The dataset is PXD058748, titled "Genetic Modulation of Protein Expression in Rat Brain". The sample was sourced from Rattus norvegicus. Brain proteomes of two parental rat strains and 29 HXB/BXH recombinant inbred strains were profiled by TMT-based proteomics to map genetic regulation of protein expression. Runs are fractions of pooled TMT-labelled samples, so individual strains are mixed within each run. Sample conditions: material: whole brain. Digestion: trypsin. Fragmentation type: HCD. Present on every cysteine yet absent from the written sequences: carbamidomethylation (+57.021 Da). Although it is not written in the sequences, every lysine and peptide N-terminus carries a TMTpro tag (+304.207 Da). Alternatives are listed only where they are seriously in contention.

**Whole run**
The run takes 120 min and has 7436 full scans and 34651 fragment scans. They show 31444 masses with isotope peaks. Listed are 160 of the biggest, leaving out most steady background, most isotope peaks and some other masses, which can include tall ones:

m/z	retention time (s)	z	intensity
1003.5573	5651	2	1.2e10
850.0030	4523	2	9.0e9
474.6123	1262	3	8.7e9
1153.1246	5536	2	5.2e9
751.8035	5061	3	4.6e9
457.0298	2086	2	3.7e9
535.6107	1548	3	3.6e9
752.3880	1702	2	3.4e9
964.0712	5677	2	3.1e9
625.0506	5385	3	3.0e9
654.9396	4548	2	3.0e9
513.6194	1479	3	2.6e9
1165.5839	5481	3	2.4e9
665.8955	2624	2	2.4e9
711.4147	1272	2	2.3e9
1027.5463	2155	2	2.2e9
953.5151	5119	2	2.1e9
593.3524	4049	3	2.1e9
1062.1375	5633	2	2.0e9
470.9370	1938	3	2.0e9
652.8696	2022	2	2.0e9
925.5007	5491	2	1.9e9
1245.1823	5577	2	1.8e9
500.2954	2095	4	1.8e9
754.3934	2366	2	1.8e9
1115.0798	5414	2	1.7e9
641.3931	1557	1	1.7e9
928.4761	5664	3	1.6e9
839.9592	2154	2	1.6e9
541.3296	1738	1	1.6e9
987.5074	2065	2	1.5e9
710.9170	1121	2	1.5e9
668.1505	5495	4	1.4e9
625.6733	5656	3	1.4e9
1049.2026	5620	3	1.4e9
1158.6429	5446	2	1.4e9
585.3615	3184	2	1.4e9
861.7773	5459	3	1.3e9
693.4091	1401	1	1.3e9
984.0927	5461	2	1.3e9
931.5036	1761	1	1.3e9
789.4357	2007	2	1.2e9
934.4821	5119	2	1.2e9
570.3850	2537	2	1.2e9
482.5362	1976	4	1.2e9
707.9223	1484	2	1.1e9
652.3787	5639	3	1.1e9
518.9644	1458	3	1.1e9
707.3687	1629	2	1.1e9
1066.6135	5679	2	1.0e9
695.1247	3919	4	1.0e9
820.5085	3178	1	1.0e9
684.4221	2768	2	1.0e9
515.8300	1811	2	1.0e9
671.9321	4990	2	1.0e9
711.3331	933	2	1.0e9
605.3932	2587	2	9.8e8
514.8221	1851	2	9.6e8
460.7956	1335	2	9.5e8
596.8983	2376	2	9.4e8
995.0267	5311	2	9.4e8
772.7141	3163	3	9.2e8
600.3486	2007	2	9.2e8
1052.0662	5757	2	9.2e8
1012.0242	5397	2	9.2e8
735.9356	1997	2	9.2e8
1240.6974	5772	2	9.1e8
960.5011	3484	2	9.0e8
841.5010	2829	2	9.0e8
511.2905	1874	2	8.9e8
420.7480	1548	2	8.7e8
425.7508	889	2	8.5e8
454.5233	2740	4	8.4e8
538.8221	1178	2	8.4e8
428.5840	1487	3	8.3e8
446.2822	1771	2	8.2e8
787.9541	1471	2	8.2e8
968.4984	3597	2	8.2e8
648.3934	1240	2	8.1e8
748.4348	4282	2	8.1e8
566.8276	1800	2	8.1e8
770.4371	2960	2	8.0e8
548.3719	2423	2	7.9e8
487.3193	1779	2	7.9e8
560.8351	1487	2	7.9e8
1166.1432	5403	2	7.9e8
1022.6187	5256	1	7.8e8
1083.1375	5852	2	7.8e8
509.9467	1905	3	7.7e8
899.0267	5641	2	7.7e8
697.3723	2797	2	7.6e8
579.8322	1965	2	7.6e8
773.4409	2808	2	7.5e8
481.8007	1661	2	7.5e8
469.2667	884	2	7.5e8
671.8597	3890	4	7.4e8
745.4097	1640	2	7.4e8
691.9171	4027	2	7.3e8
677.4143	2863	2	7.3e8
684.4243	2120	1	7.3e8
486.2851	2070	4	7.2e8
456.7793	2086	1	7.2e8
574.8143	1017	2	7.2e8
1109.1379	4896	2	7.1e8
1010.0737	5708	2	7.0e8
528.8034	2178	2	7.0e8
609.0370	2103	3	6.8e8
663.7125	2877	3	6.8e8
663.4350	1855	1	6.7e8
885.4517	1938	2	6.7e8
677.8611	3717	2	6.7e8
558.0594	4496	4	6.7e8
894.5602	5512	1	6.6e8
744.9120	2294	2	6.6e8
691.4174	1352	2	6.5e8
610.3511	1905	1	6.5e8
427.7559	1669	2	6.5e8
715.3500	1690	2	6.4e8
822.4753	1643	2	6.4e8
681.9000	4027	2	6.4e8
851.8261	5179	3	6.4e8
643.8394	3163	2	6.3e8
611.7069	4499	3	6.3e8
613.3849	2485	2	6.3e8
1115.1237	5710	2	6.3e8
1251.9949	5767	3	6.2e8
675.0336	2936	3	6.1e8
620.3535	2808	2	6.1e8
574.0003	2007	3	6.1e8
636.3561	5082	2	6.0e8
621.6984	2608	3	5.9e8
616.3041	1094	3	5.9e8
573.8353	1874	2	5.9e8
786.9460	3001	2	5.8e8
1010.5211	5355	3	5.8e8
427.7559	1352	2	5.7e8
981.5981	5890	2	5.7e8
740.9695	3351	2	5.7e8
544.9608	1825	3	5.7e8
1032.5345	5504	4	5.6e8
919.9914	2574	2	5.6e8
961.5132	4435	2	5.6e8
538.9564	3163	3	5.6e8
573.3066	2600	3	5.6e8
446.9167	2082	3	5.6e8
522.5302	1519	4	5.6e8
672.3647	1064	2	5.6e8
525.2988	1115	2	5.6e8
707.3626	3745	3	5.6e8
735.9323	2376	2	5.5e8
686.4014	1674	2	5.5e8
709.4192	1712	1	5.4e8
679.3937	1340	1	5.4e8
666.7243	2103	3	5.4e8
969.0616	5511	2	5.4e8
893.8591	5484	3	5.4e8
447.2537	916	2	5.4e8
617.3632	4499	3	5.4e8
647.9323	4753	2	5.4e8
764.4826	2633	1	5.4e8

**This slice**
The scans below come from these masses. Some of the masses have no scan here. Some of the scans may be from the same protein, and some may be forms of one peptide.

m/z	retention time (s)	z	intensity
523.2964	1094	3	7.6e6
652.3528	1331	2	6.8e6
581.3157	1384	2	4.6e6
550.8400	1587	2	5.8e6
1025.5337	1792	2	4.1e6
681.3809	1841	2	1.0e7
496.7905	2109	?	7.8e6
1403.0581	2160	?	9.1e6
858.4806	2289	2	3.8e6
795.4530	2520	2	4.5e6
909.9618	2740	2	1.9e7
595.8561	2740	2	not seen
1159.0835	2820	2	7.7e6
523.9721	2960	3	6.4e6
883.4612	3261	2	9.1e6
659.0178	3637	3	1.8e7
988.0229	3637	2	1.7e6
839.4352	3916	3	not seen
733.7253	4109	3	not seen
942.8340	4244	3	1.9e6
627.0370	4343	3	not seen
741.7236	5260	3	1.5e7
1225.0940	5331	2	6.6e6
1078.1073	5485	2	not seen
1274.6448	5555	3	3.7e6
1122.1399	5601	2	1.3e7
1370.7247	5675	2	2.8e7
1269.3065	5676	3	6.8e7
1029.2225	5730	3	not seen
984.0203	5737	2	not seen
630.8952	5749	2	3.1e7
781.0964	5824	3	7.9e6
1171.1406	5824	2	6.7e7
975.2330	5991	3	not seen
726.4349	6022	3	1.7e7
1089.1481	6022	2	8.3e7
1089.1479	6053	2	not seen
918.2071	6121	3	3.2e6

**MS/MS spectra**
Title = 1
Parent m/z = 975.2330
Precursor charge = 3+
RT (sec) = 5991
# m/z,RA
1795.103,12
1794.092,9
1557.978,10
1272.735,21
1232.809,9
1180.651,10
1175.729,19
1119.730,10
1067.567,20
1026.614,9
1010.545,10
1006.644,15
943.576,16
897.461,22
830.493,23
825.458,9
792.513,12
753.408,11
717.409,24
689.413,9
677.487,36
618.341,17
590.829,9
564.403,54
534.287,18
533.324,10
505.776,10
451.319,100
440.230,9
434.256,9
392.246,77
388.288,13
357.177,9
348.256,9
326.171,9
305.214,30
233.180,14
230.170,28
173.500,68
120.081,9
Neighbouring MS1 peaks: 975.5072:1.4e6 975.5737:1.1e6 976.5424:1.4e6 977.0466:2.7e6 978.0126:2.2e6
Leading candidate: EVGYSGIGLLLNEVPVNTSLIK
Estimated confidence: 99%
Protein: Neurobeachin-like 1 (Nbeal1, A0A8I6AQT8)
Peaks accounted for: 305.21 tag ion; 326.17 EVP internal; 357.18 LNE internal; 434.26 b1; 451.32 y1; 533.32 b2; 564.40 y2; 677.49 y3; 753.41 b4; 897.46 b6; 1010.55 b7; 1067.57 b8; 1175.73 y8; 1180.65 b9

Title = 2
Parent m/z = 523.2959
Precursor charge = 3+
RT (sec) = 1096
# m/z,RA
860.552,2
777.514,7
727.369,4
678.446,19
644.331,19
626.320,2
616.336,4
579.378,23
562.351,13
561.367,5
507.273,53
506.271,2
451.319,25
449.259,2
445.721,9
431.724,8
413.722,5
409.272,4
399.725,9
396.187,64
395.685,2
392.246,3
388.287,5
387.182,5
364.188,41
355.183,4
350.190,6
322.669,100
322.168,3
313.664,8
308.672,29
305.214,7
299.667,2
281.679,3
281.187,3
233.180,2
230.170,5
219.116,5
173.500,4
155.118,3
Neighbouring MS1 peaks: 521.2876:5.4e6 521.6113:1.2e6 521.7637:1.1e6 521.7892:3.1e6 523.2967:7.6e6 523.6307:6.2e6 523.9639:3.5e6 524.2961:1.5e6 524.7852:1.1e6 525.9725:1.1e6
Leading candidate: SDHM[+15.9949]VVQK
Estimated confidence: 99%
Protein: AP-3 complex subunit beta (Ap3b2, A0ABK0LE23)
Peaks accounted for: 281.68 y2-17^2+; 305.21 tag ion; 313.66 b3-18^2+; 322.67 b3^2+; 387.18 b4-18^2+; 392.25 b1; 396.19 b4^2+; 445.72 b5^2+; 451.32 y1; 507.27 b2; 561.37 y2-18; 562.35 y2-17; 579.38 y2; 616.34 a3; 626.32 b3-18; 644.33 b3; 678.45 y3; 727.37 b4-64; 777.51 y4; 860.55 y5-64

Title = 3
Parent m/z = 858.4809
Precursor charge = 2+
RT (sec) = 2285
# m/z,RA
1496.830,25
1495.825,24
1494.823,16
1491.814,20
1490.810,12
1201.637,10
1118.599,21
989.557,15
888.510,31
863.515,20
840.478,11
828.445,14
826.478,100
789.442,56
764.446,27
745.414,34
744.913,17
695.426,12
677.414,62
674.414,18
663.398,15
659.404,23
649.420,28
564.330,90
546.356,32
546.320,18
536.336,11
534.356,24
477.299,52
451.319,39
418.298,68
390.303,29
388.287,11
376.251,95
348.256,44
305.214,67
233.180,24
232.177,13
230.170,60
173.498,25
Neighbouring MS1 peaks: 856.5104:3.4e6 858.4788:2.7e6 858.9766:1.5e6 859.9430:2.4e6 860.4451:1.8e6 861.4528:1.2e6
Leading candidate: LQQDVTEM[+15.9949]K
Estimated confidence: 99%
Protein: Kinesin-like protein KIF21A (Kif21a, D3ZCG2)
Peaks accounted for: 305.21 tag ion; 390.30 a1; 418.30 b1; 451.32 y1; 534.36 y2-64; 546.36 b2; 663.40 y3-64; 674.41 b3; 764.45 y4-64; 789.44 b4; 826.48 precursor-64^2+; 828.45 y4; 863.52 y5-64; 888.51 b5; 989.56 b6; 1118.60 b7; 1201.64 b8-64

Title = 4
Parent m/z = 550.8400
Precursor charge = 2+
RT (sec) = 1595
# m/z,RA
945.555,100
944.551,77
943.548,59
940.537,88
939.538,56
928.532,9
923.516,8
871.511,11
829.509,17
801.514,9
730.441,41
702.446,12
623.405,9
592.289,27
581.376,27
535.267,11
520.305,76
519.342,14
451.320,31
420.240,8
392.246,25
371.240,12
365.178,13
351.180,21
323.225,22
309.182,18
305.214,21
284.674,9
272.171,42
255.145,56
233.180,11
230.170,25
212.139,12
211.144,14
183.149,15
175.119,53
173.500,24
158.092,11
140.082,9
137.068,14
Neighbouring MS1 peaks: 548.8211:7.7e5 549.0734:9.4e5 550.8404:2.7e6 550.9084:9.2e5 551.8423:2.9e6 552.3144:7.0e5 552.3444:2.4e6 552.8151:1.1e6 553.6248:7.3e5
Leading candidate: SQPLVPR
Estimated confidence: 99%
Protein: Mediator of RNA polymerase II transcription subunit 23 (Med23, Q5EB59)
Peaks accounted for: 158.09 y1-17; 175.12 y1; 255.15 y2-17; 272.17 y2; 305.21 tag ion; 371.24 y3; 392.25 b1; 520.31 b2; 581.38 y5; 702.45 a4; 730.44 b4; 801.51 a5; 829.51 b5

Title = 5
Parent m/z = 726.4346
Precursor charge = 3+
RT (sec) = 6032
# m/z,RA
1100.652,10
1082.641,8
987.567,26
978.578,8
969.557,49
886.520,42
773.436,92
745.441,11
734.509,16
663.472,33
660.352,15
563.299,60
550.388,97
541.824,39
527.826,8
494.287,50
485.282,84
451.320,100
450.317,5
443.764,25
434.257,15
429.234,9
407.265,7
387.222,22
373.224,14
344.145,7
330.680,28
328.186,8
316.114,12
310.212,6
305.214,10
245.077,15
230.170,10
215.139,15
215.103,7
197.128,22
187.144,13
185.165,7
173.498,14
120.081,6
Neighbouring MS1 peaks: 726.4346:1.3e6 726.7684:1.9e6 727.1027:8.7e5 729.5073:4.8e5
Leading candidate: EEPILTLVDEAIVK
Estimated confidence: 99%
Protein: Protein kinase C epsilon type (Prkce, P09216)
Peaks accounted for: 187.14 LT-28 internal; 197.13 LT-18 internal; 215.10 VD internal; 215.14 LT internal; 245.08 DE internal; 305.21 tag ion; 316.11 DEA internal; 328.19 LVD internal; 344.15 VDE internal; 429.23 TLVD internal; 434.26 b1; 451.32 y1; 550.39 y2; 563.30 b2; 660.35 b3; 663.47 y3; 734.51 y4; 745.44 a4; 773.44 b4; 886.52 b5; 969.56 b6-18; 978.58 y6; 987.57 b6; 1082.64 b7-18; 1100.65 b7

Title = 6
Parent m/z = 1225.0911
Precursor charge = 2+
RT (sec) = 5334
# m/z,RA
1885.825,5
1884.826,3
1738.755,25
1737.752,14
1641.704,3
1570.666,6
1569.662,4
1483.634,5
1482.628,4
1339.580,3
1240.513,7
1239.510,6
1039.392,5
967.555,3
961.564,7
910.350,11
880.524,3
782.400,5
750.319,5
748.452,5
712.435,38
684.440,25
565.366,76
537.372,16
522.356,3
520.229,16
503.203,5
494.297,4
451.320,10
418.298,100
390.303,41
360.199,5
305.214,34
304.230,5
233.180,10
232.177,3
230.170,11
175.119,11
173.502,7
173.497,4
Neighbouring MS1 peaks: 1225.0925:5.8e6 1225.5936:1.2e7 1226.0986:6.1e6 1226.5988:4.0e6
Leading candidate: LFFPASGSVSIECTECGQR
Estimated confidence: 99%
Protein: Deubiquitinating protein VCPIP1 (Vcpip1, Q8CF97)
Peaks accounted for: 175.12 y1; 305.21 tag ion; 360.20 y3; 390.30 a1; 418.30 b1; 503.20 y4-17; 520.23 y4; 537.37 a2; 565.37 b2; 684.44 a3; 712.44 b3; 750.32 y6; 880.52 b5; 910.35 y7; 967.56 b6; 1039.39 y8; 1239.51 y10; 1240.51 y10 iso1; 1482.63 y13; 1483.63 y13 iso1; 1569.66 y14; 1570.67 y14 iso1; 1737.75 y16; 1738.76 y16 iso1; 1884.83 y17; 1885.83 y17 iso1

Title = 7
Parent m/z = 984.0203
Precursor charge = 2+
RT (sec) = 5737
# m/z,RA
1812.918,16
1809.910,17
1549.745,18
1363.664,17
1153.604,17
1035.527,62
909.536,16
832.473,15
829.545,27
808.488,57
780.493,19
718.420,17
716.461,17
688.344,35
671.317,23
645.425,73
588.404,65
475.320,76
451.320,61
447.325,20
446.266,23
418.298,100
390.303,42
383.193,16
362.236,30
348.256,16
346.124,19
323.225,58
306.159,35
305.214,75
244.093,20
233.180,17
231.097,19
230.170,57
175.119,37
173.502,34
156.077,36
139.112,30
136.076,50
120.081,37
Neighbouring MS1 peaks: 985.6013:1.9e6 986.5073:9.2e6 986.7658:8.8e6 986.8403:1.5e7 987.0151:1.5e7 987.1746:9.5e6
Leading candidate: LWNVDTFVPVGEMR
Estimated confidence: 99%
Protein: Kinesin-like protein KIF21A (Kif21a, D3ZCG2)
Peaks accounted for: 120.08 imm. F; 175.12 y1; 305.21 tag ion; 306.16 y2; 383.19 PVGE internal; 390.30 a1; 418.30 b1; 671.32 y6-17; 688.34 y6; 718.42 b3; 1035.53 y9; 1363.66 y12; 1549.75 y13

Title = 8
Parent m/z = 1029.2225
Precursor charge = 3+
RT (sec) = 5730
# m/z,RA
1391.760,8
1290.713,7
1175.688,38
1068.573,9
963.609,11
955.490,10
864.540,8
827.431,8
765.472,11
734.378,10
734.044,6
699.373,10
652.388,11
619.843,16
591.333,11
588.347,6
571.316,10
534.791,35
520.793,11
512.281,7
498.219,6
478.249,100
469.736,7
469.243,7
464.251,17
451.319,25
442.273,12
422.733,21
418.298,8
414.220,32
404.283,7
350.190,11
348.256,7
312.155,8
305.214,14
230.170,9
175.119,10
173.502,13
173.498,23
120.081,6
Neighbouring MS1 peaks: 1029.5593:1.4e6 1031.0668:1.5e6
Leading candidate: HEQQQLLGVEEVTDPDVVLHNLLR
Estimated confidence: 99%
Protein: Deubiquitinating protein VCPIP1 (Vcpip1, Q8CF97)
Peaks accounted for: 175.12 y1; 305.21 tag ion; 312.16 PDV internal; 350.19 b3^2+; 414.22 b4^2+; 442.27 b1; 469.24 b5-18^2+; 469.74 b5-17^2+; 478.25 b5^2+; 534.79 b6^2+; 571.32 b2; 588.35 y10^2+; 591.33 b7^2+; 619.84 b8^2+; 652.39 y5; 699.37 b3; 765.47 y6; 827.43 b4; 864.54 y7; 955.49 b5; 963.61 y8; 1068.57 b6; 1175.69 y10; 1290.71 y11; 1391.76 y12

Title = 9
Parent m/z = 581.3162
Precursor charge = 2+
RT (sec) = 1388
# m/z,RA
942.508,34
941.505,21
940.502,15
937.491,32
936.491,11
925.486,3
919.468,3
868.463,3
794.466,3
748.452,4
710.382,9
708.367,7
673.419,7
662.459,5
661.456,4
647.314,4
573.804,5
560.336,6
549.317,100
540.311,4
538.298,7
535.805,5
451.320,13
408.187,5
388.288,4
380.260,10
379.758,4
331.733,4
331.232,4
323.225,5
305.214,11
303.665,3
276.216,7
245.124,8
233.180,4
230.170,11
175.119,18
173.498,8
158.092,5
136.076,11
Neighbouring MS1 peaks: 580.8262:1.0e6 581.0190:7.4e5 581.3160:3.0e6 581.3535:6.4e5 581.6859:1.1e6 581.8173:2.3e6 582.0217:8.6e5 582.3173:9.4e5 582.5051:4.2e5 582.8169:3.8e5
Leading candidate: M[+15.9949]ATLYSR
Estimated confidence: 90%
Protein: Prostaglandin-H2 D-isomerase (Ptgds, P22057)
Peaks accounted for: 136.08 imm. Y; 158.09 y1-17; 175.12 y1; 245.12 y2-17; 305.21 tag ion; 408.19 y3-17; 538.30 y4; 549.32 precursor-64^2+; 560.34 b3-64; 673.42 b4-64; 710.38 y6

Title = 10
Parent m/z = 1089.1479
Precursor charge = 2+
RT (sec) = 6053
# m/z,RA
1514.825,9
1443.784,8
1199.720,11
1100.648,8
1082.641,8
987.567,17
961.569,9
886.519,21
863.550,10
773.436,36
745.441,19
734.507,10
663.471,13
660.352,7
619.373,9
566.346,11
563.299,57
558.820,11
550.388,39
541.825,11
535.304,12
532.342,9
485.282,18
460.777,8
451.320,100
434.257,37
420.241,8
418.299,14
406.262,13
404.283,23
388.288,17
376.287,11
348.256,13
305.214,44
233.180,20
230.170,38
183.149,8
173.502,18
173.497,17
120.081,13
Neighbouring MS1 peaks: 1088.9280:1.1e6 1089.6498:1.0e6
Same neutral mass as scan 5, at another charge and at about the same time. Shared peaks include that scan's b4, b5, b6, b7, y1, y2, y3 and y4.
Leading candidate: EEPILTLVDEAIVK
Estimated confidence: 99%
Protein: Protein kinase C epsilon type (Prkce, P09216)
Peaks accounted for: 305.21 tag ion; 406.26 a1; 434.26 b1; 451.32 y1; 535.30 a2; 550.39 y2; 563.30 b2; 660.35 b3; 663.47 y3; 734.51 y4; 745.44 a4; 773.44 b4; 863.55 y5; 886.52 b5; 987.57 b6; 1082.64 b7-18; 1100.65 b7; 1199.72 b8; 1443.78 b10; 1514.83 b11

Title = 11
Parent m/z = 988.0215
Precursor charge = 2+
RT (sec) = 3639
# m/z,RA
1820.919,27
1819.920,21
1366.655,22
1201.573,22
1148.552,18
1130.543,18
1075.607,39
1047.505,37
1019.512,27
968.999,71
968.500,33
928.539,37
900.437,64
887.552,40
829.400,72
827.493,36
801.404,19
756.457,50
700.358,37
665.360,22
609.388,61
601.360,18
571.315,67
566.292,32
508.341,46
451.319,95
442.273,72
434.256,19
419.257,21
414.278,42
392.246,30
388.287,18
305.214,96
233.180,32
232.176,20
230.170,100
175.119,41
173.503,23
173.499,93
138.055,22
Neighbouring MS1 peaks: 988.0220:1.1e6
Leading candidate: HEEEAFTAFTGK
Estimated confidence: 99%
Protein: SplA/ryanodine receptor domain and SOCS box containing 3 (Mrps34, D4ABM5)
Peaks accounted for: 305.21 tag ion; 414.28 a1; 442.27 b1; 451.32 y1; 508.34 y2; 571.32 b2; 609.39 y3; 700.36 b3; 756.46 y4; 801.40 a4; 827.49 y5; 829.40 b4; 900.44 b5; 928.54 y6; 1019.51 a6; 1047.51 b6; 1075.61 y7; 1130.54 b7-18; 1148.55 b7; 1201.57 b8-18; 1366.66 b9

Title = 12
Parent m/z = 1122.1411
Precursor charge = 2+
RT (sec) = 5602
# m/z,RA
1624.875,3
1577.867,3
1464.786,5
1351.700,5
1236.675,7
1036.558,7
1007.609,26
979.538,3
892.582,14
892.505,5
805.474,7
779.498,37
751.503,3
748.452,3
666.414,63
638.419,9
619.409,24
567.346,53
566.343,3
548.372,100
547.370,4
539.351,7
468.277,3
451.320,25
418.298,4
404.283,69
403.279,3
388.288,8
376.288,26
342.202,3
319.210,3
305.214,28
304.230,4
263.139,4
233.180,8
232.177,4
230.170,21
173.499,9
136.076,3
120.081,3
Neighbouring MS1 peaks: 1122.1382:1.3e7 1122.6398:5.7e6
Leading candidate: VYVIIDLSGSSGEAPK
Estimated confidence: 99%
Protein: Protein kinase C epsilon type (Prkce, P09216)
Peaks accounted for: 136.08 imm. Y; 263.14 YV internal; 305.21 tag ion; 342.20 IID internal; 376.29 a1; 404.28 b1; 451.32 y1; 539.35 a2; 548.37 y2; 567.35 b2; 619.41 y3; 638.42 a3; 666.41 b3; 748.45 y4; 751.50 a4; 779.50 b4; 805.47 y5; 892.51 y6; 892.58 b5; 979.54 y7; 1007.61 b6; 1036.56 y8; 1236.68 y10; 1351.70 y11; 1464.79 y12; 1577.87 y13; 1624.88 b13

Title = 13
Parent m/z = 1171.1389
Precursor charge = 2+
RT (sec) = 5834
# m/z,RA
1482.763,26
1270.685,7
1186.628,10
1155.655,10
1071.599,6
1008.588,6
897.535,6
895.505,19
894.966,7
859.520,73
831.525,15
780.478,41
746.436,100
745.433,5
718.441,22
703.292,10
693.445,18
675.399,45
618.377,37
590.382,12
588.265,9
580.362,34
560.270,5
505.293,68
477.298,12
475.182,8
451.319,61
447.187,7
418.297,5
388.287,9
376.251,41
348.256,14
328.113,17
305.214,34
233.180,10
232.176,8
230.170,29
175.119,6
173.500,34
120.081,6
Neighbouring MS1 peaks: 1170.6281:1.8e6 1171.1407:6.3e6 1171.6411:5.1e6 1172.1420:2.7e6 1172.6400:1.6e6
Leading candidate: AELGALPDDFIDSLEK
Estimated confidence: 99%
Protein: Neurolysin, mitochondrial (Nln, P42676)
Peaks accounted for: 120.08 imm. F; 305.21 tag ion; 328.11 PDD internal; 348.26 a1; 376.25 b1; 451.32 y1; 475.18 PDDF internal; 477.30 a2; 505.29 b2; 580.36 y2; 588.27 PDDFI internal; 590.38 a3; 618.38 b3; 675.40 b4; 693.45 y3; 703.29 PDDFID internal; 718.44 a5; 746.44 b5; 780.48 y4; 831.53 a6; 859.52 b6; 895.51 y5; 1008.59 y6; 1071.60 b8; 1155.66 y7; 1186.63 b9; 1270.69 y8; 1482.76 y10

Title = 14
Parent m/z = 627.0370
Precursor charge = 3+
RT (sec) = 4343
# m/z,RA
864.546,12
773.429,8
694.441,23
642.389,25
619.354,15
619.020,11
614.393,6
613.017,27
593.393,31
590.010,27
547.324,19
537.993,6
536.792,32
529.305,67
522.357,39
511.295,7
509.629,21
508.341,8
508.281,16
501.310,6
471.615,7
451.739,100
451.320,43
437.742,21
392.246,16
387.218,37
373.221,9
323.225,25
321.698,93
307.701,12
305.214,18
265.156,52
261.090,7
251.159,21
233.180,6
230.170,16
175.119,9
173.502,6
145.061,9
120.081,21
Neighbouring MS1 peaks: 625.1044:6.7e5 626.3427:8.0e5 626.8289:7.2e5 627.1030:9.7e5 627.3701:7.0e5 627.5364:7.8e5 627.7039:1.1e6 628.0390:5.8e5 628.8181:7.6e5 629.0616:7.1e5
Leading candidate: SHLMELGLTAAK
Estimated confidence: 99%
Protein: Serine/threonine-protein kinase SMG1 (Smg1, A0A8I6GK52)
Peaks accounted for: 261.09 ME internal; 265.16 b2^2+; 305.21 tag ion; 321.70 b3^2+; 387.22 b4^2+; 392.25 b1; 451.32 y1; 451.74 b5^2+; 501.31 a2; 508.28 b6^2+; 511.30 b2-18; 522.36 y2; 529.31 b2; 536.79 b7^2+; 593.39 y3; 614.39 a3; 619.35 y9^2+; 642.39 b3; 694.44 y4; 773.43 b4; 864.55 y6

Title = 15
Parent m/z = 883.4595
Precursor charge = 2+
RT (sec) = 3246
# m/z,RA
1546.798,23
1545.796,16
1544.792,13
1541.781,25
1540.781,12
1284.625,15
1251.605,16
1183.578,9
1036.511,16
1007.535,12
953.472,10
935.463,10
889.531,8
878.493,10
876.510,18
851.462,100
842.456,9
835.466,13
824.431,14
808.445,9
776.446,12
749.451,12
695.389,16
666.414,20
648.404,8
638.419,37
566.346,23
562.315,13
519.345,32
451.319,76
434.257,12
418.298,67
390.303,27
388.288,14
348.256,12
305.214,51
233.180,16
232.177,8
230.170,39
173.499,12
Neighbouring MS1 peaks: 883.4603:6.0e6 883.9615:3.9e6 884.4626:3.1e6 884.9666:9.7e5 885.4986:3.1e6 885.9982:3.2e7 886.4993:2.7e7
Leading candidate: LTFM[+15.9949]EEEDK
Estimated confidence: 99%
Protein: Dipeptidyl peptidase 3 (Dpp3, O55096)
Peaks accounted for: 305.21 tag ion; 390.30 a1; 418.30 b1; 451.32 y1; 519.35 b2; 566.35 y2; 638.42 a3; 648.40 b3-18; 666.41 b3; 695.39 y3; 749.45 b4-64; 824.43 y4; 851.46 precursor-64^2+; 878.49 b5-64; 935.46 y5-18; 953.47 y5; 1007.54 b6-64; 1036.51 y6-64; 1183.58 y7-64; 1251.61 b8-64; 1284.63 y8-64

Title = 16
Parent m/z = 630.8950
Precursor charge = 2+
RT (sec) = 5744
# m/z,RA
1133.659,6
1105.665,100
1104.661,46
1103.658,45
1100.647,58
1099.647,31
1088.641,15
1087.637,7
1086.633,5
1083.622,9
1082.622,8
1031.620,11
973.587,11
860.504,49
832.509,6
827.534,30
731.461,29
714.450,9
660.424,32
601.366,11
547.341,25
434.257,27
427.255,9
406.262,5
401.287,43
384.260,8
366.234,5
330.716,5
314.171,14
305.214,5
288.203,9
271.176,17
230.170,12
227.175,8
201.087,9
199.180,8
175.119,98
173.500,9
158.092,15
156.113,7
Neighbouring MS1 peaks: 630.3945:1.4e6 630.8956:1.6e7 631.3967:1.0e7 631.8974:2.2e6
Leading candidate: ELLAELLR
Estimated confidence: 99%
Protein: FAST kinase domain-containing protein 4 (Tbrg4, Q5M9G9)
Peaks accounted for: 158.09 y1-17; 175.12 y1; 199.18 LL-28 internal; 201.09 AE internal; 227.18 LL internal; 271.18 y2-17; 288.20 y2; 305.21 tag ion; 314.17 LAE internal; 384.26 y3-17; 401.29 y3; 406.26 a1; 427.26 LLAE internal; 434.26 b1; 547.34 b2; 601.37 y5; 660.42 b3; 714.45 y6; 731.46 b4; 827.53 y7; 832.51 a5; 860.50 b5; 973.59 b6

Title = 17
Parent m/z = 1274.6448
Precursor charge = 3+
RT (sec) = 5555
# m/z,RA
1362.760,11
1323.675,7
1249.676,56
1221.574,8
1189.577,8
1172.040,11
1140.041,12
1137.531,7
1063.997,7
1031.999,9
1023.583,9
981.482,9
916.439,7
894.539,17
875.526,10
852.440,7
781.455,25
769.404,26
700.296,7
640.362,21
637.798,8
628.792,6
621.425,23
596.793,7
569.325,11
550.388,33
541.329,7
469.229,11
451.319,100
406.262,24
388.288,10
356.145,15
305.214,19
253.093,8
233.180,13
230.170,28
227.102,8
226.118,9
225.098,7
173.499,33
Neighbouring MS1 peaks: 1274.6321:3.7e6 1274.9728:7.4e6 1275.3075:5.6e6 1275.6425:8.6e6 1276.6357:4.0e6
Leading candidate: TYAEM[+15.9949]EQTITLDHSEGFSVLPEELCAVK
Estimated confidence: 99%
Protein: Ankyrin 2 (Ank2, F1M5N3)
Peaks accounted for: 225.10 HS internal; 227.10 PE internal; 253.09 DH internal; 305.21 tag ion; 356.15 PEE internal; 406.26 b1; 451.32 y1; 469.23 LPEE internal; 541.33 a2; 550.39 y2; 569.33 b2; 621.43 y3; 640.36 b3; 700.30 PEELCA internal; 769.40 b4; 781.46 y4; 852.44 b5-64; 894.54 y5; 916.44 b5; 981.48 b6-64; 1023.58 y6; 1064.00 b16^2+; 1137.53 b17^2+; 1172.04 b18-18^2+; 1221.57 b19-18^2+; 1249.68 y8; 1323.68 b9-64; 1362.76 y9

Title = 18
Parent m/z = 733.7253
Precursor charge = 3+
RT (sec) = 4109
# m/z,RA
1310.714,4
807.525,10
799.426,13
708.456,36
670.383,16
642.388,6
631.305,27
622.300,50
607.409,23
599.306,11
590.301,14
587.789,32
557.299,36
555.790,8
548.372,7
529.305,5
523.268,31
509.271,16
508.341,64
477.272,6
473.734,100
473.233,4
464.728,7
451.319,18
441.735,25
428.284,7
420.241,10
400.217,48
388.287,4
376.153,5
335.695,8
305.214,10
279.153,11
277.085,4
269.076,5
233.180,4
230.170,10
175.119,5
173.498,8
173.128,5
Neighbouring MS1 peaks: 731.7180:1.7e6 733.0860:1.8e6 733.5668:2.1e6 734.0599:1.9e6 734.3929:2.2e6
Leading candidate: DHIEM[+15.9949]VESMVTVGK
Estimated confidence: 99%
Protein: Adenosine 5'-monophosphoramidase HINT3 (Hint3, Q8K3P7)
Peaks accounted for: 277.09 EM[+15.9949] internal; 279.15 b2^2+; 305.21 tag ion; 335.70 b3^2+; 376.15 EM[+15.9949]V internal; 400.22 b4^2+; 420.24 b1; 451.32 y1; 464.73 b5-18^2+; 473.73 b5^2+; 508.34 y2; 523.27 b6^2+; 529.31 a2; 557.30 b2; 587.79 b7^2+; 607.41 y3; 622.30 b8-18^2+; 631.31 b8^2+; 642.39 a3; 670.38 b3; 708.46 y4; 799.43 b4; 807.53 y5

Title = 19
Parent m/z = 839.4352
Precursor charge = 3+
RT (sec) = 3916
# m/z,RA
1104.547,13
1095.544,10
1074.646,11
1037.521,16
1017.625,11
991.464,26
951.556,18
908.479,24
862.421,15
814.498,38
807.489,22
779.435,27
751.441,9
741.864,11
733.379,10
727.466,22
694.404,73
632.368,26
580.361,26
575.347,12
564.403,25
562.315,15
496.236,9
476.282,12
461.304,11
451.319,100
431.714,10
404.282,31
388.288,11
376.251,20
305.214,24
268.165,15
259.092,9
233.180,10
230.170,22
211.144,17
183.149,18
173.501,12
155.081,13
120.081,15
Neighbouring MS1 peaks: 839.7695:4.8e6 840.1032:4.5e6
Leading candidate: AGEGNEEISNM[+15.9949]IHSYIK
Estimated confidence: 99%
Protein: Kinesin-like protein KIF21A (Kif21a, D3ZCG2)
Peaks accounted for: 305.21 tag ion; 376.25 b1; 451.32 y1; 476.28 y5^2+; 562.32 b3; 564.40 y2; 727.47 y3; 733.38 b5; 814.50 y4; 862.42 b6; 951.56 y5; 991.46 b7; 1104.55 b8

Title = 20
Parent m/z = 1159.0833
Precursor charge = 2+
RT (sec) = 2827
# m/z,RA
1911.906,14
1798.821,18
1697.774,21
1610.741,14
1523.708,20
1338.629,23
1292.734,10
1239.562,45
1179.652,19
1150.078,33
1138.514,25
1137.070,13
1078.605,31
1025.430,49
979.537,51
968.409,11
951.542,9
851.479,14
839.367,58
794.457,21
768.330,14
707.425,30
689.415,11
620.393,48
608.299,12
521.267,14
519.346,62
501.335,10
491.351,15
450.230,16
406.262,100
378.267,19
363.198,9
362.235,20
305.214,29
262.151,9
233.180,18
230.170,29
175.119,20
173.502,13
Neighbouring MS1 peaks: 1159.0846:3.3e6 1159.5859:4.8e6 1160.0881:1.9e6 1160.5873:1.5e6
Leading candidate: TLTSSGQVTLGEACSASTSR
Estimated confidence: 99%
Protein: Kinesin-like protein KIF21A (Kif21a, D3ZCG2)
Peaks accounted for: 175.12 y1; 262.15 y2; 305.21 tag ion; 363.20 y3; 378.27 a1; 406.26 b1; 450.23 y4; 491.35 a2; 501.34 b2-18; 519.35 b2; 521.27 y5; 608.30 y6; 620.39 b3; 689.42 b4-18; 707.43 b4; 768.33 y7; 794.46 b5; 839.37 y8; 851.48 b6; 951.54 a7; 968.41 y9; 979.54 b7; 1025.43 y10; 1078.61 b8; 1138.51 y11; 1150.08 precursor-18^2+; 1179.65 b9; 1239.56 y12; 1292.73 b10; 1338.63 y13; 1523.71 y15; 1610.74 y16; 1697.77 y17; 1798.82 y18; 1911.91 y19

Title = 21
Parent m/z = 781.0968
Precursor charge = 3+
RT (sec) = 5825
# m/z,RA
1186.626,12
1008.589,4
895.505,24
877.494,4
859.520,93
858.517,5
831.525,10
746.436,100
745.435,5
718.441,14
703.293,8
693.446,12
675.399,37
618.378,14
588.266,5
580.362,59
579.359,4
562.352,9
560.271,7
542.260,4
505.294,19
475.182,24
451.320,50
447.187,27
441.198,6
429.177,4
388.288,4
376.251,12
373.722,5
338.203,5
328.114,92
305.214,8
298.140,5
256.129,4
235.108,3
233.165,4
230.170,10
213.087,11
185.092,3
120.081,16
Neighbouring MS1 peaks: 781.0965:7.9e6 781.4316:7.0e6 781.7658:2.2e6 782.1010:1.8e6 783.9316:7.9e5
The same neutral mass as scan 13, in a different charge state and at about the same time. The peaks in common include that scan's b5, b6, b9, y1, y2, y3, y5 and y6.
Leading candidate: AELGALPDDFIDSLEK
Estimated confidence: 99%
Protein: Neurolysin, mitochondrial (Nln, P42676)
Peaks accounted for: 120.08 imm. F; 185.09 PD-28 internal; 213.09 PD internal; 305.21 tag ion; 328.11 PDD internal; 376.25 b1; 441.20 LPDD internal; 451.32 y1; 475.18 PDDF internal; 505.29 b2; 562.35 y2-18; 580.36 y2; 588.27 PDDFI internal; 618.38 b3; 675.40 b4; 693.45 y3; 703.29 PDDFID internal; 718.44 a5; 746.44 b5; 831.53 a6; 859.52 b6; 877.49 y5-18; 895.51 y5; 1008.59 y6; 1186.63 b9

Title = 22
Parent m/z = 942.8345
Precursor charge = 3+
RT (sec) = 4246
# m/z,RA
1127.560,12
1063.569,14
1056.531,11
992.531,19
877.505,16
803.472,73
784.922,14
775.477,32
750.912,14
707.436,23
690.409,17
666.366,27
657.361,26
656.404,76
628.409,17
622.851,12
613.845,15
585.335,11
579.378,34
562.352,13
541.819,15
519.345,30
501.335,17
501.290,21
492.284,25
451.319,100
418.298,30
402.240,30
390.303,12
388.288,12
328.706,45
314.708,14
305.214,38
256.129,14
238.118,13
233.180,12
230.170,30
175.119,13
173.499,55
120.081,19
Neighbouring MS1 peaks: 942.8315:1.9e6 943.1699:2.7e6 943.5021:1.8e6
Leading candidate: LTHFPTVSGSPASLADSM[+15.9949]QQK
Estimated confidence: 99%
Protein: MCTS family member 2 (Hm13, A0A8I6A6G8)
Peaks accounted for: 120.08 imm. F; 238.12 SPA-18 internal; 256.13 SPA internal; 305.21 tag ion; 328.71 b3^2+; 390.30 a1; 402.24 b4^2+; 418.30 b1; 451.32 y1; 492.28 b6-18^2+; 501.29 b6^2+; 501.34 b2-18; 519.35 b2; 541.82 b7-18^2+; 562.35 y2-17; 579.38 y2; 585.34 b8-18^2+; 613.85 b9-18^2+; 622.85 b9^2+; 628.41 a3; 656.40 b3; 657.36 b10-18^2+; 666.37 b10^2+; 690.41 y3-17; 707.44 y3; 775.48 a4; 784.92 b13-18^2+; 803.47 b4; 877.51 y5-64; 992.53 y6-64; 1056.53 y6; 1063.57 y7-64; 1127.56 y7

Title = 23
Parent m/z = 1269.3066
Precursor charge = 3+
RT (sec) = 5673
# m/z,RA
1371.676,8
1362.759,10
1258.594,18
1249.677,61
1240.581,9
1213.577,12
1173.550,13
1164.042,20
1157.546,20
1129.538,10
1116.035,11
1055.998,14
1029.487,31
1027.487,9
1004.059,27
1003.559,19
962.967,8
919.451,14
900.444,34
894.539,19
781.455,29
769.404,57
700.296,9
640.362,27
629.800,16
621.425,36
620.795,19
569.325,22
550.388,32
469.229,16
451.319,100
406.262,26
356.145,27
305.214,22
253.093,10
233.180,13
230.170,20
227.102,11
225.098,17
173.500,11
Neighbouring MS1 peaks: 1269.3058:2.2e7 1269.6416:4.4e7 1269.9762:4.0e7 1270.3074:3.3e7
Against scan 17, this peptide measures about 16.01 Da lighter. The peaks in common include that scan's b4, y1, y2, y3, y4, y5, y8 and y9. Moved by the same mass, divided by the ion's charge: scan 17's b5 to 900.44, b16^2+ to 1056.00, b17^2+ to 1129.54.
Leading candidate: TYAEMEQTITLDHSEGFSVLPEELCAVK
Estimated confidence: 99%
Protein: Ankyrin 2 (Ank2, F1M5N3)
Peaks accounted for: 225.10 HS internal; 227.10 PE internal; 253.09 DH internal; 305.21 tag ion; 356.15 PEE internal; 406.26 b1; 451.32 y1; 469.23 LPEE internal; 550.39 y2; 569.33 b2; 621.43 y3; 640.36 b3; 700.30 PEELCA internal; 769.40 b4; 781.46 y4; 894.54 y5; 900.44 b5; 919.45 b13^2+; 962.97 b14^2+; 1027.49 b15^2+; 1029.49 b6; 1056.00 b16^2+; 1129.54 b17^2+; 1157.55 b7; 1164.04 b18-18^2+; 1213.58 b19-18^2+; 1240.58 b8-18; 1249.68 y8; 1258.59 b8; 1362.76 y9; 1371.68 b9

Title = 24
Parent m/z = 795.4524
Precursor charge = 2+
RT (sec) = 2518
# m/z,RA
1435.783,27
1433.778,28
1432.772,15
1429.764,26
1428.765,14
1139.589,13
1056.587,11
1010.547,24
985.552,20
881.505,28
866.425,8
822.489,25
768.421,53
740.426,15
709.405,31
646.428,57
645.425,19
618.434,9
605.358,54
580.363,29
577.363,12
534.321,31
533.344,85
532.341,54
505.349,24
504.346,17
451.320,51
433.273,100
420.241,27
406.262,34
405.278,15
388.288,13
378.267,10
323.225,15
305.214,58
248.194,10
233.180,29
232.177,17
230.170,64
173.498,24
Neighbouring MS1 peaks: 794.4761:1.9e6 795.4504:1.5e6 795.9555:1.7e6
Leading candidate: TQAYLEEK
Estimated confidence: 99%
Protein: Atrial natriuretic peptide receptor 1 (Npr1, P18910) (or a close relative)
Peaks accounted for: 305.21 tag ion; 378.27 a1; 406.26 b1; 451.32 y1; 534.32 b2; 577.36 a3; 580.36 y2; 605.36 b3; 709.41 y3; 740.43 a4; 768.42 b4; 822.49 y4; 881.51 b5; 985.55 y5; 1010.55 b6; 1056.59 y6; 1139.59 b7

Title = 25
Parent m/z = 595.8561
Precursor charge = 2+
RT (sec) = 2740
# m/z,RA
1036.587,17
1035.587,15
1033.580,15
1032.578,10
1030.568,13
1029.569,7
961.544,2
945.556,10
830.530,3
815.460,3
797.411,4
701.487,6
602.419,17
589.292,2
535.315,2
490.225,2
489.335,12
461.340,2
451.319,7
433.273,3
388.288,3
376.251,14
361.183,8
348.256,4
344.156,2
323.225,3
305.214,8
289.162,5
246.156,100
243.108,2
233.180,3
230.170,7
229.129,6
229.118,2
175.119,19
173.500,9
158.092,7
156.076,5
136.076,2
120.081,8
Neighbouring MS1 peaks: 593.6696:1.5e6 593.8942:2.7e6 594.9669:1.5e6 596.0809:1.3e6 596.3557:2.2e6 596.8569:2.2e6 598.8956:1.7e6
Leading candidate: ALLVEDAR
Estimated confidence: 99%
Protein: FAST kinase domain-containing protein 4 (Tbrg4, Q5M9G9)
Peaks accounted for: 158.09 y1-17; 175.12 y1; 229.12 VE internal; 229.13 y2-17; 246.16 y2; 305.21 tag ion; 344.16 y3-17; 348.26 a1; 361.18 y3; 376.25 b1; 461.34 a2; 489.34 b2; 490.23 y4; 589.29 y5; 602.42 b3; 701.49 b4; 815.46 y7; 830.53 b5; 945.56 b6

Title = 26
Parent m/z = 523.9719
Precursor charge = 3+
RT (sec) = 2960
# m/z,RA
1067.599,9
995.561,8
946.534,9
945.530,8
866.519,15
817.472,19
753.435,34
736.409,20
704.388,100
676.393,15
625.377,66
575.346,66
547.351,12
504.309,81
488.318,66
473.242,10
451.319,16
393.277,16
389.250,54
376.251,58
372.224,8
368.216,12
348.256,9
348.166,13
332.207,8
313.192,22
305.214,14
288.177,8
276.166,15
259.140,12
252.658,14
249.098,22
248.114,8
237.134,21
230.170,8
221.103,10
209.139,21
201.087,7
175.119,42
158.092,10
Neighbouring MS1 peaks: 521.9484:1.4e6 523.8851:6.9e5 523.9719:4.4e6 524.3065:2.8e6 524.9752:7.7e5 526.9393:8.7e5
Leading candidate: AQAEIQHVLTR
Estimated confidence: 99%
Protein: Sphingomyelin phosphodiesterase 2 (Smpd2, Q9ET64)
Peaks accounted for: 158.09 y1-17; 175.12 y1; 201.09 AE internal; 209.14 HV-28 internal; 237.13 HV internal; 259.14 y2-17; 276.17 y2; 305.21 tag ion; 313.19 y5^2+; 348.26 a1; 368.22 y6-18^2+; 372.22 y3-17; 376.25 b1; 389.25 y3; 488.32 y4; 504.31 b2; 547.35 a3; 575.35 b3; 625.38 y5; 676.39 a4; 704.39 b4; 736.41 y6-17; 753.44 y6; 817.47 b5; 866.52 y7; 945.53 b6; 946.53 b6 iso1; 995.56 y8

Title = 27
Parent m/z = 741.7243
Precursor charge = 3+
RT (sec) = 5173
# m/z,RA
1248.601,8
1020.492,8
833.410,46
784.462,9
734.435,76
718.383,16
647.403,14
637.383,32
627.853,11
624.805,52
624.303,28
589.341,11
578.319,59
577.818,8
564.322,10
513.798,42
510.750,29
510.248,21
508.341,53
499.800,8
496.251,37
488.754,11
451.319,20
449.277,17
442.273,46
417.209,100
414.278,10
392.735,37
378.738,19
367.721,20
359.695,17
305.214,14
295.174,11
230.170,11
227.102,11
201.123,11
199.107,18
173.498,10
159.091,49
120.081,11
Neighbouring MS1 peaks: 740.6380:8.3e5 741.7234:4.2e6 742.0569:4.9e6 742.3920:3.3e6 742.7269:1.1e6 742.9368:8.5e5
Leading candidate: HFEDWIDLEPEGK
Estimated confidence: 99%
Protein: Protein kinase C epsilon type (Prkce, P09216)
Peaks accounted for: 120.08 imm. F; 159.09 imm. W; 199.11 EP-28 internal; 227.10 EP internal; 295.17 b2^2+; 305.21 tag ion; 359.70 b3^2+; 367.72 y4^2+; 414.28 a1; 417.21 b4^2+; 442.27 b1; 451.32 y1; 508.34 y2; 510.25 b5^2+; 589.34 b2; 624.30 b7^2+; 637.38 y3; 718.38 b3; 734.44 y4; 833.41 b4

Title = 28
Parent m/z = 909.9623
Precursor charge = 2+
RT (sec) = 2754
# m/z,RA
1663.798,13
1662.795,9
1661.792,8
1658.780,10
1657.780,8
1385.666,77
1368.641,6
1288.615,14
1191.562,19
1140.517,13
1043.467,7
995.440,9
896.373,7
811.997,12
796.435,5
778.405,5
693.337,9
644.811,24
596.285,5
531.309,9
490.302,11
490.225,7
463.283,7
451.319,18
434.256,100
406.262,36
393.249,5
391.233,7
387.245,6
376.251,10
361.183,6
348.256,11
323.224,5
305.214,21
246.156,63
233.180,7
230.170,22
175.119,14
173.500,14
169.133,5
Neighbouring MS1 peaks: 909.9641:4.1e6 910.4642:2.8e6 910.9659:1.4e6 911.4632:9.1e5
Leading candidate: EPPPVVNYEEDAR
Estimated confidence: 99%
Protein: Tyrosine-protein kinase Fer (Fer, P09760)
Peaks accounted for: 175.12 y1; 246.16 y2; 305.21 tag ion; 361.18 y3; 391.23 PPPV internal; 393.25 PPVV internal; 406.26 a1; 434.26 b1; 490.23 y4; 490.30 PPPVV internal; 531.31 b2; 596.29 y10^2+; 644.81 y11^2+; 693.34 y12^2+; 896.37 y7; 995.44 y8; 1191.56 y10; 1288.62 y11; 1368.64 y12-17; 1385.67 y12

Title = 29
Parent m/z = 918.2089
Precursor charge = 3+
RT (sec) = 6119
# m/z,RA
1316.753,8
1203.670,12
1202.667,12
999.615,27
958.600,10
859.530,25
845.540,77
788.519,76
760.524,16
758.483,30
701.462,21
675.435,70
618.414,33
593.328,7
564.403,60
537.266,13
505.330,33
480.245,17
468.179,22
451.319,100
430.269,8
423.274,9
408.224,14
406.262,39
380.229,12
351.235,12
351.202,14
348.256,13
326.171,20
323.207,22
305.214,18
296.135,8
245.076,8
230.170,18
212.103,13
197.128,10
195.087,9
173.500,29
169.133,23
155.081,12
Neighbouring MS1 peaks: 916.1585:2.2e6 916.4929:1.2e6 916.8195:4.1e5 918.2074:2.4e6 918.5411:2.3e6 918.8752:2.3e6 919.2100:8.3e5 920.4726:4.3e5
Leading candidate: TVLGIGPGPVELIDEVTGHLK
Estimated confidence: 99%
Protein: Peptidyl-tRNA hydrolase 2, mitochondrial (Ptrh2, F6S1A7)
Peaks accounted for: 155.08 GP internal; 169.13 PV-28 internal; 195.09 GH internal; 197.13 PV internal; 212.10 GPG internal; 245.08 DE internal; 296.14 TGH internal; 305.21 tag ion; 326.17 PVE internal; 351.20 PGPV internal; 351.24 y3^2+; 406.26 b1; 430.27 y5^2+; 451.32 y1; 480.25 PGPVE internal; 505.33 b2; 564.40 y2; 593.33 y8-17^2+; 618.41 b3; 675.44 b4; 701.46 y3; 758.48 y4; 760.52 a5; 788.52 b5; 845.54 b6; 859.53 y5; 958.60 y6; 999.62 b8; 1202.67 y8; 1203.67 y8 iso1

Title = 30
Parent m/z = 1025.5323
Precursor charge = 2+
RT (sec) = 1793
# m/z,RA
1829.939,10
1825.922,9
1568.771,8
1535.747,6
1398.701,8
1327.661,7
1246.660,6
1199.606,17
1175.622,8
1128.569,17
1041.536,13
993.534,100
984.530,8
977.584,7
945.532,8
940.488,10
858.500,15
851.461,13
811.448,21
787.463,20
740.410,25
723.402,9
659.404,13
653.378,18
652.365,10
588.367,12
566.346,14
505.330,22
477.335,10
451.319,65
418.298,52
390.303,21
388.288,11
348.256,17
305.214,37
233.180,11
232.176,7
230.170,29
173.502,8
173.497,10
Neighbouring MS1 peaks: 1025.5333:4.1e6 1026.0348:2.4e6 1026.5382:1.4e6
Leading candidate: LSM[+15.9949]AQASTEASSDK
Estimated confidence: 99%
Protein: Protein-arginine deiminase type-2 (Padi2, P20717)
Peaks accounted for: 305.21 tag ion; 390.30 a1; 418.30 b1; 451.32 y1; 477.34 a2; 505.33 b2; 566.35 y2; 588.37 b3-64; 652.37 b3; 653.38 y3; 659.40 b4-64; 723.40 b4; 740.41 y4; 787.46 b5-64; 811.45 y5; 851.46 b5; 858.50 b6-64; 940.49 y6; 945.53 b7-64; 993.53 precursor-64^2+; 1041.54 y7; 1128.57 y8; 1175.62 b9-64; 1199.61 y9; 1246.66 b10-64; 1327.66 y10; 1398.70 y11; 1535.75 b13-64; 1568.77 y13-64

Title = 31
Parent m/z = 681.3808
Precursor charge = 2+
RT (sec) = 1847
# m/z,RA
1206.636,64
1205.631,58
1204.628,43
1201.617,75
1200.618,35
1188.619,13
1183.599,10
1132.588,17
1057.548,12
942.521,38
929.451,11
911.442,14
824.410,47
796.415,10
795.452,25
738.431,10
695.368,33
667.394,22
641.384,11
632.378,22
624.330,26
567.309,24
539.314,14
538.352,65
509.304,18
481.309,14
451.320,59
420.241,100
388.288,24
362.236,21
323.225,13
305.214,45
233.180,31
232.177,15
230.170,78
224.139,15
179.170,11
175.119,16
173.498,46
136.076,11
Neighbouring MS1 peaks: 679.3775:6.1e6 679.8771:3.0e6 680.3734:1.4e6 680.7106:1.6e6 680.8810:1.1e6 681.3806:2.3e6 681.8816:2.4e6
Leading candidate: DFGAESK
Estimated confidence: 99%
Protein: Serine/threonine-protein kinase SMG1 (Smg1, A0A8I6GK52)
Peaks accounted for: 305.21 tag ion; 420.24 b1; 451.32 y1; 538.35 y2; 539.31 a2; 567.31 b2; 624.33 b3; 667.39 y3; 695.37 b4; 738.43 y4; 795.45 y5; 796.42 a5; 824.41 b5; 911.44 b6; 942.52 y6

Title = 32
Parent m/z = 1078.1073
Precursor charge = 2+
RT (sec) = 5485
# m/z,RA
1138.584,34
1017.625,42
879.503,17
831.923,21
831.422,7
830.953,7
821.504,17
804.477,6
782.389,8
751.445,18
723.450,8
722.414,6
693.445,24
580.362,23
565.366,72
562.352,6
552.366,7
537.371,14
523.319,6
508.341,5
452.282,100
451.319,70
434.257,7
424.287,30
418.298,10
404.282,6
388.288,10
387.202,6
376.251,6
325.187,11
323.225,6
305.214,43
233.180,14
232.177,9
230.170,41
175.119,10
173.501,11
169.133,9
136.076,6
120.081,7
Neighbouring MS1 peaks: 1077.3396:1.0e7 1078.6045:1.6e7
Leading candidate: FIWQSGDPVQLEK
Estimated confidence: 99%
Protein: Glycine receptor subunit beta (Glrb, P20781)
Peaks accounted for: 120.08 imm. F; 305.21 tag ion; 325.19 PVQ internal; 424.29 a1; 451.32 y1; 452.28 b1; 537.37 a2; 562.35 y2-18; 565.37 b2; 580.36 y2; 693.45 y3; 723.45 a3; 751.45 b3; 804.48 y4-17; 821.50 y4; 879.50 b4; 1017.63 y6; 1138.58 b7

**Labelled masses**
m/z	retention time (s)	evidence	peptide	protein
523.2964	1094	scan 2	SDHM[+15.9949]VVQK	Ap3b2
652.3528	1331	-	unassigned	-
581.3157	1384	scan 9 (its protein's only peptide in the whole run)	M[+15.9949]ATLYSR	Ptgds (rests on one peptide)
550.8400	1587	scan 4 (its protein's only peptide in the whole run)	SQPLVPR	Med23 (rests on one peptide)
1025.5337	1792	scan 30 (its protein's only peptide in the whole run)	LSM[+15.9949]AQASTEASSDK	Padi2 (rests on one peptide)
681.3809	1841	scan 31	DFGAESK	Smg1
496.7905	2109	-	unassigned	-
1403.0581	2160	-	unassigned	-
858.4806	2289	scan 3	LQQDVTEM[+15.9949]K	Kif21a
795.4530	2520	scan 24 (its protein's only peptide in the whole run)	TQAYLEEK	Npr1 (or a close relative) (rests on one peptide)
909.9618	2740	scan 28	EPPPVVNYEEDAR	Fer
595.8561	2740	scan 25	ALLVEDAR	Tbrg4
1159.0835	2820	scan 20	TLTSSGQVTLGEACSASTSR	Kif21a
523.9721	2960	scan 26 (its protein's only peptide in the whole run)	AQAEIQHVLTR	Smpd2 (rests on one peptide)
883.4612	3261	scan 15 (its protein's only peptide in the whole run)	LTFM[+15.9949]EEEDK	Dpp3 (rests on one peptide)
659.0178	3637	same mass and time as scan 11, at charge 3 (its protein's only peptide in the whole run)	HEEEAFTAFTGK	Mrps34 (rests on one peptide)
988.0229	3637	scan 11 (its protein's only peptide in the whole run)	HEEEAFTAFTGK	Mrps34 (rests on one peptide)
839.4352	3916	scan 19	AGEGNEEISNM[+15.9949]IHSYIK	Kif21a
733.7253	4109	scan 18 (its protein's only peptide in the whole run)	DHIEM[+15.9949]VESMVTVGK	Hint3 (rests on one peptide)
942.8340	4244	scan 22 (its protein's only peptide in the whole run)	LTHFPTVSGSPASLADSM[+15.9949]QQK	Hm13 (rests on one peptide)
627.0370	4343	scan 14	SHLMELGLTAAK	Smg1
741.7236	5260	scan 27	HFEDWIDLEPEGK	Prkce
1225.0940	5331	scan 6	LFFPASGSVSIECTECGQR	Vcpip1
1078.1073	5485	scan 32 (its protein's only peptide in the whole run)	FIWQSGDPVQLEK	Glrb (rests on one peptide)
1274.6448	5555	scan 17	TYAEM[+15.9949]EQTITLDHSEGFSVLPEELCAVK	Ank2
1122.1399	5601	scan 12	VYVIIDLSGSSGEAPK	Prkce
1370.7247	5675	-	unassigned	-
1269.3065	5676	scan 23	TYAEMEQTITLDHSEGFSVLPEELCAVK	Ank2
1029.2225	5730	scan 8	HEQQQLLGVEEVTDPDVVLHNLLR	Vcpip1
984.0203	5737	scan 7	LWNVDTFVPVGEMR	Kif21a
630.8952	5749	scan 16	ELLAELLR	Tbrg4
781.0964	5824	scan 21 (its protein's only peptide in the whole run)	AELGALPDDFIDSLEK	Nln (rests on one peptide)
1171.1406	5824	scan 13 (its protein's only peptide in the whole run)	AELGALPDDFIDSLEK	Nln (rests on one peptide)
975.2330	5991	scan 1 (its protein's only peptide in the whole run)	EVGYSGIGLLLNEVPVNTSLIK	Nbeal1 (rests on one peptide)
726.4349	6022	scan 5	EEPILTLVDEAIVK	Prkce
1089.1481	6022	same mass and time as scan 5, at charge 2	EEPILTLVDEAIVK	Prkce
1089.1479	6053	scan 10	EEPILTLVDEAIVK	Prkce
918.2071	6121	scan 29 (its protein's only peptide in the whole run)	TVLGIGPGPVELIDEVTGHLK	Ptrh2 (rests on one peptide)

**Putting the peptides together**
- Scans 3, 7, 19 and 20: 4 peptides of Kinesin-like protein KIF21A (Kif21a, D3ZCG2). These scans cover residues 468-484, 761-769, 1422-1441 and 1608-1621 of its 1672 residues.
- Scans 5, 10, 12 and 27: 3 peptides of Protein kinase C epsilon type (Prkce, P09216). These scans cover residues 112-140 and 705-718 of its 737 residues.
- Scans 6 and 8: 2 peptides of Deubiquitinating protein VCPIP1 (Vcpip1, Q8CF97). These scans cover residues 57-99 of its 1221 residues.
- Scans 14 and 31: 2 peptides of Serine/threonine-protein kinase SMG1 (Smg1, A0A8I6GK52). These scans cover residues 1417-1428 and 3123-3129 of its 3658 residues.
- Scans 16 and 25: 2 peptides of FAST kinase domain-containing protein 4 (Tbrg4, Q5M9G9). These scans cover residues 117-124 and 200-207 of its 629 residues.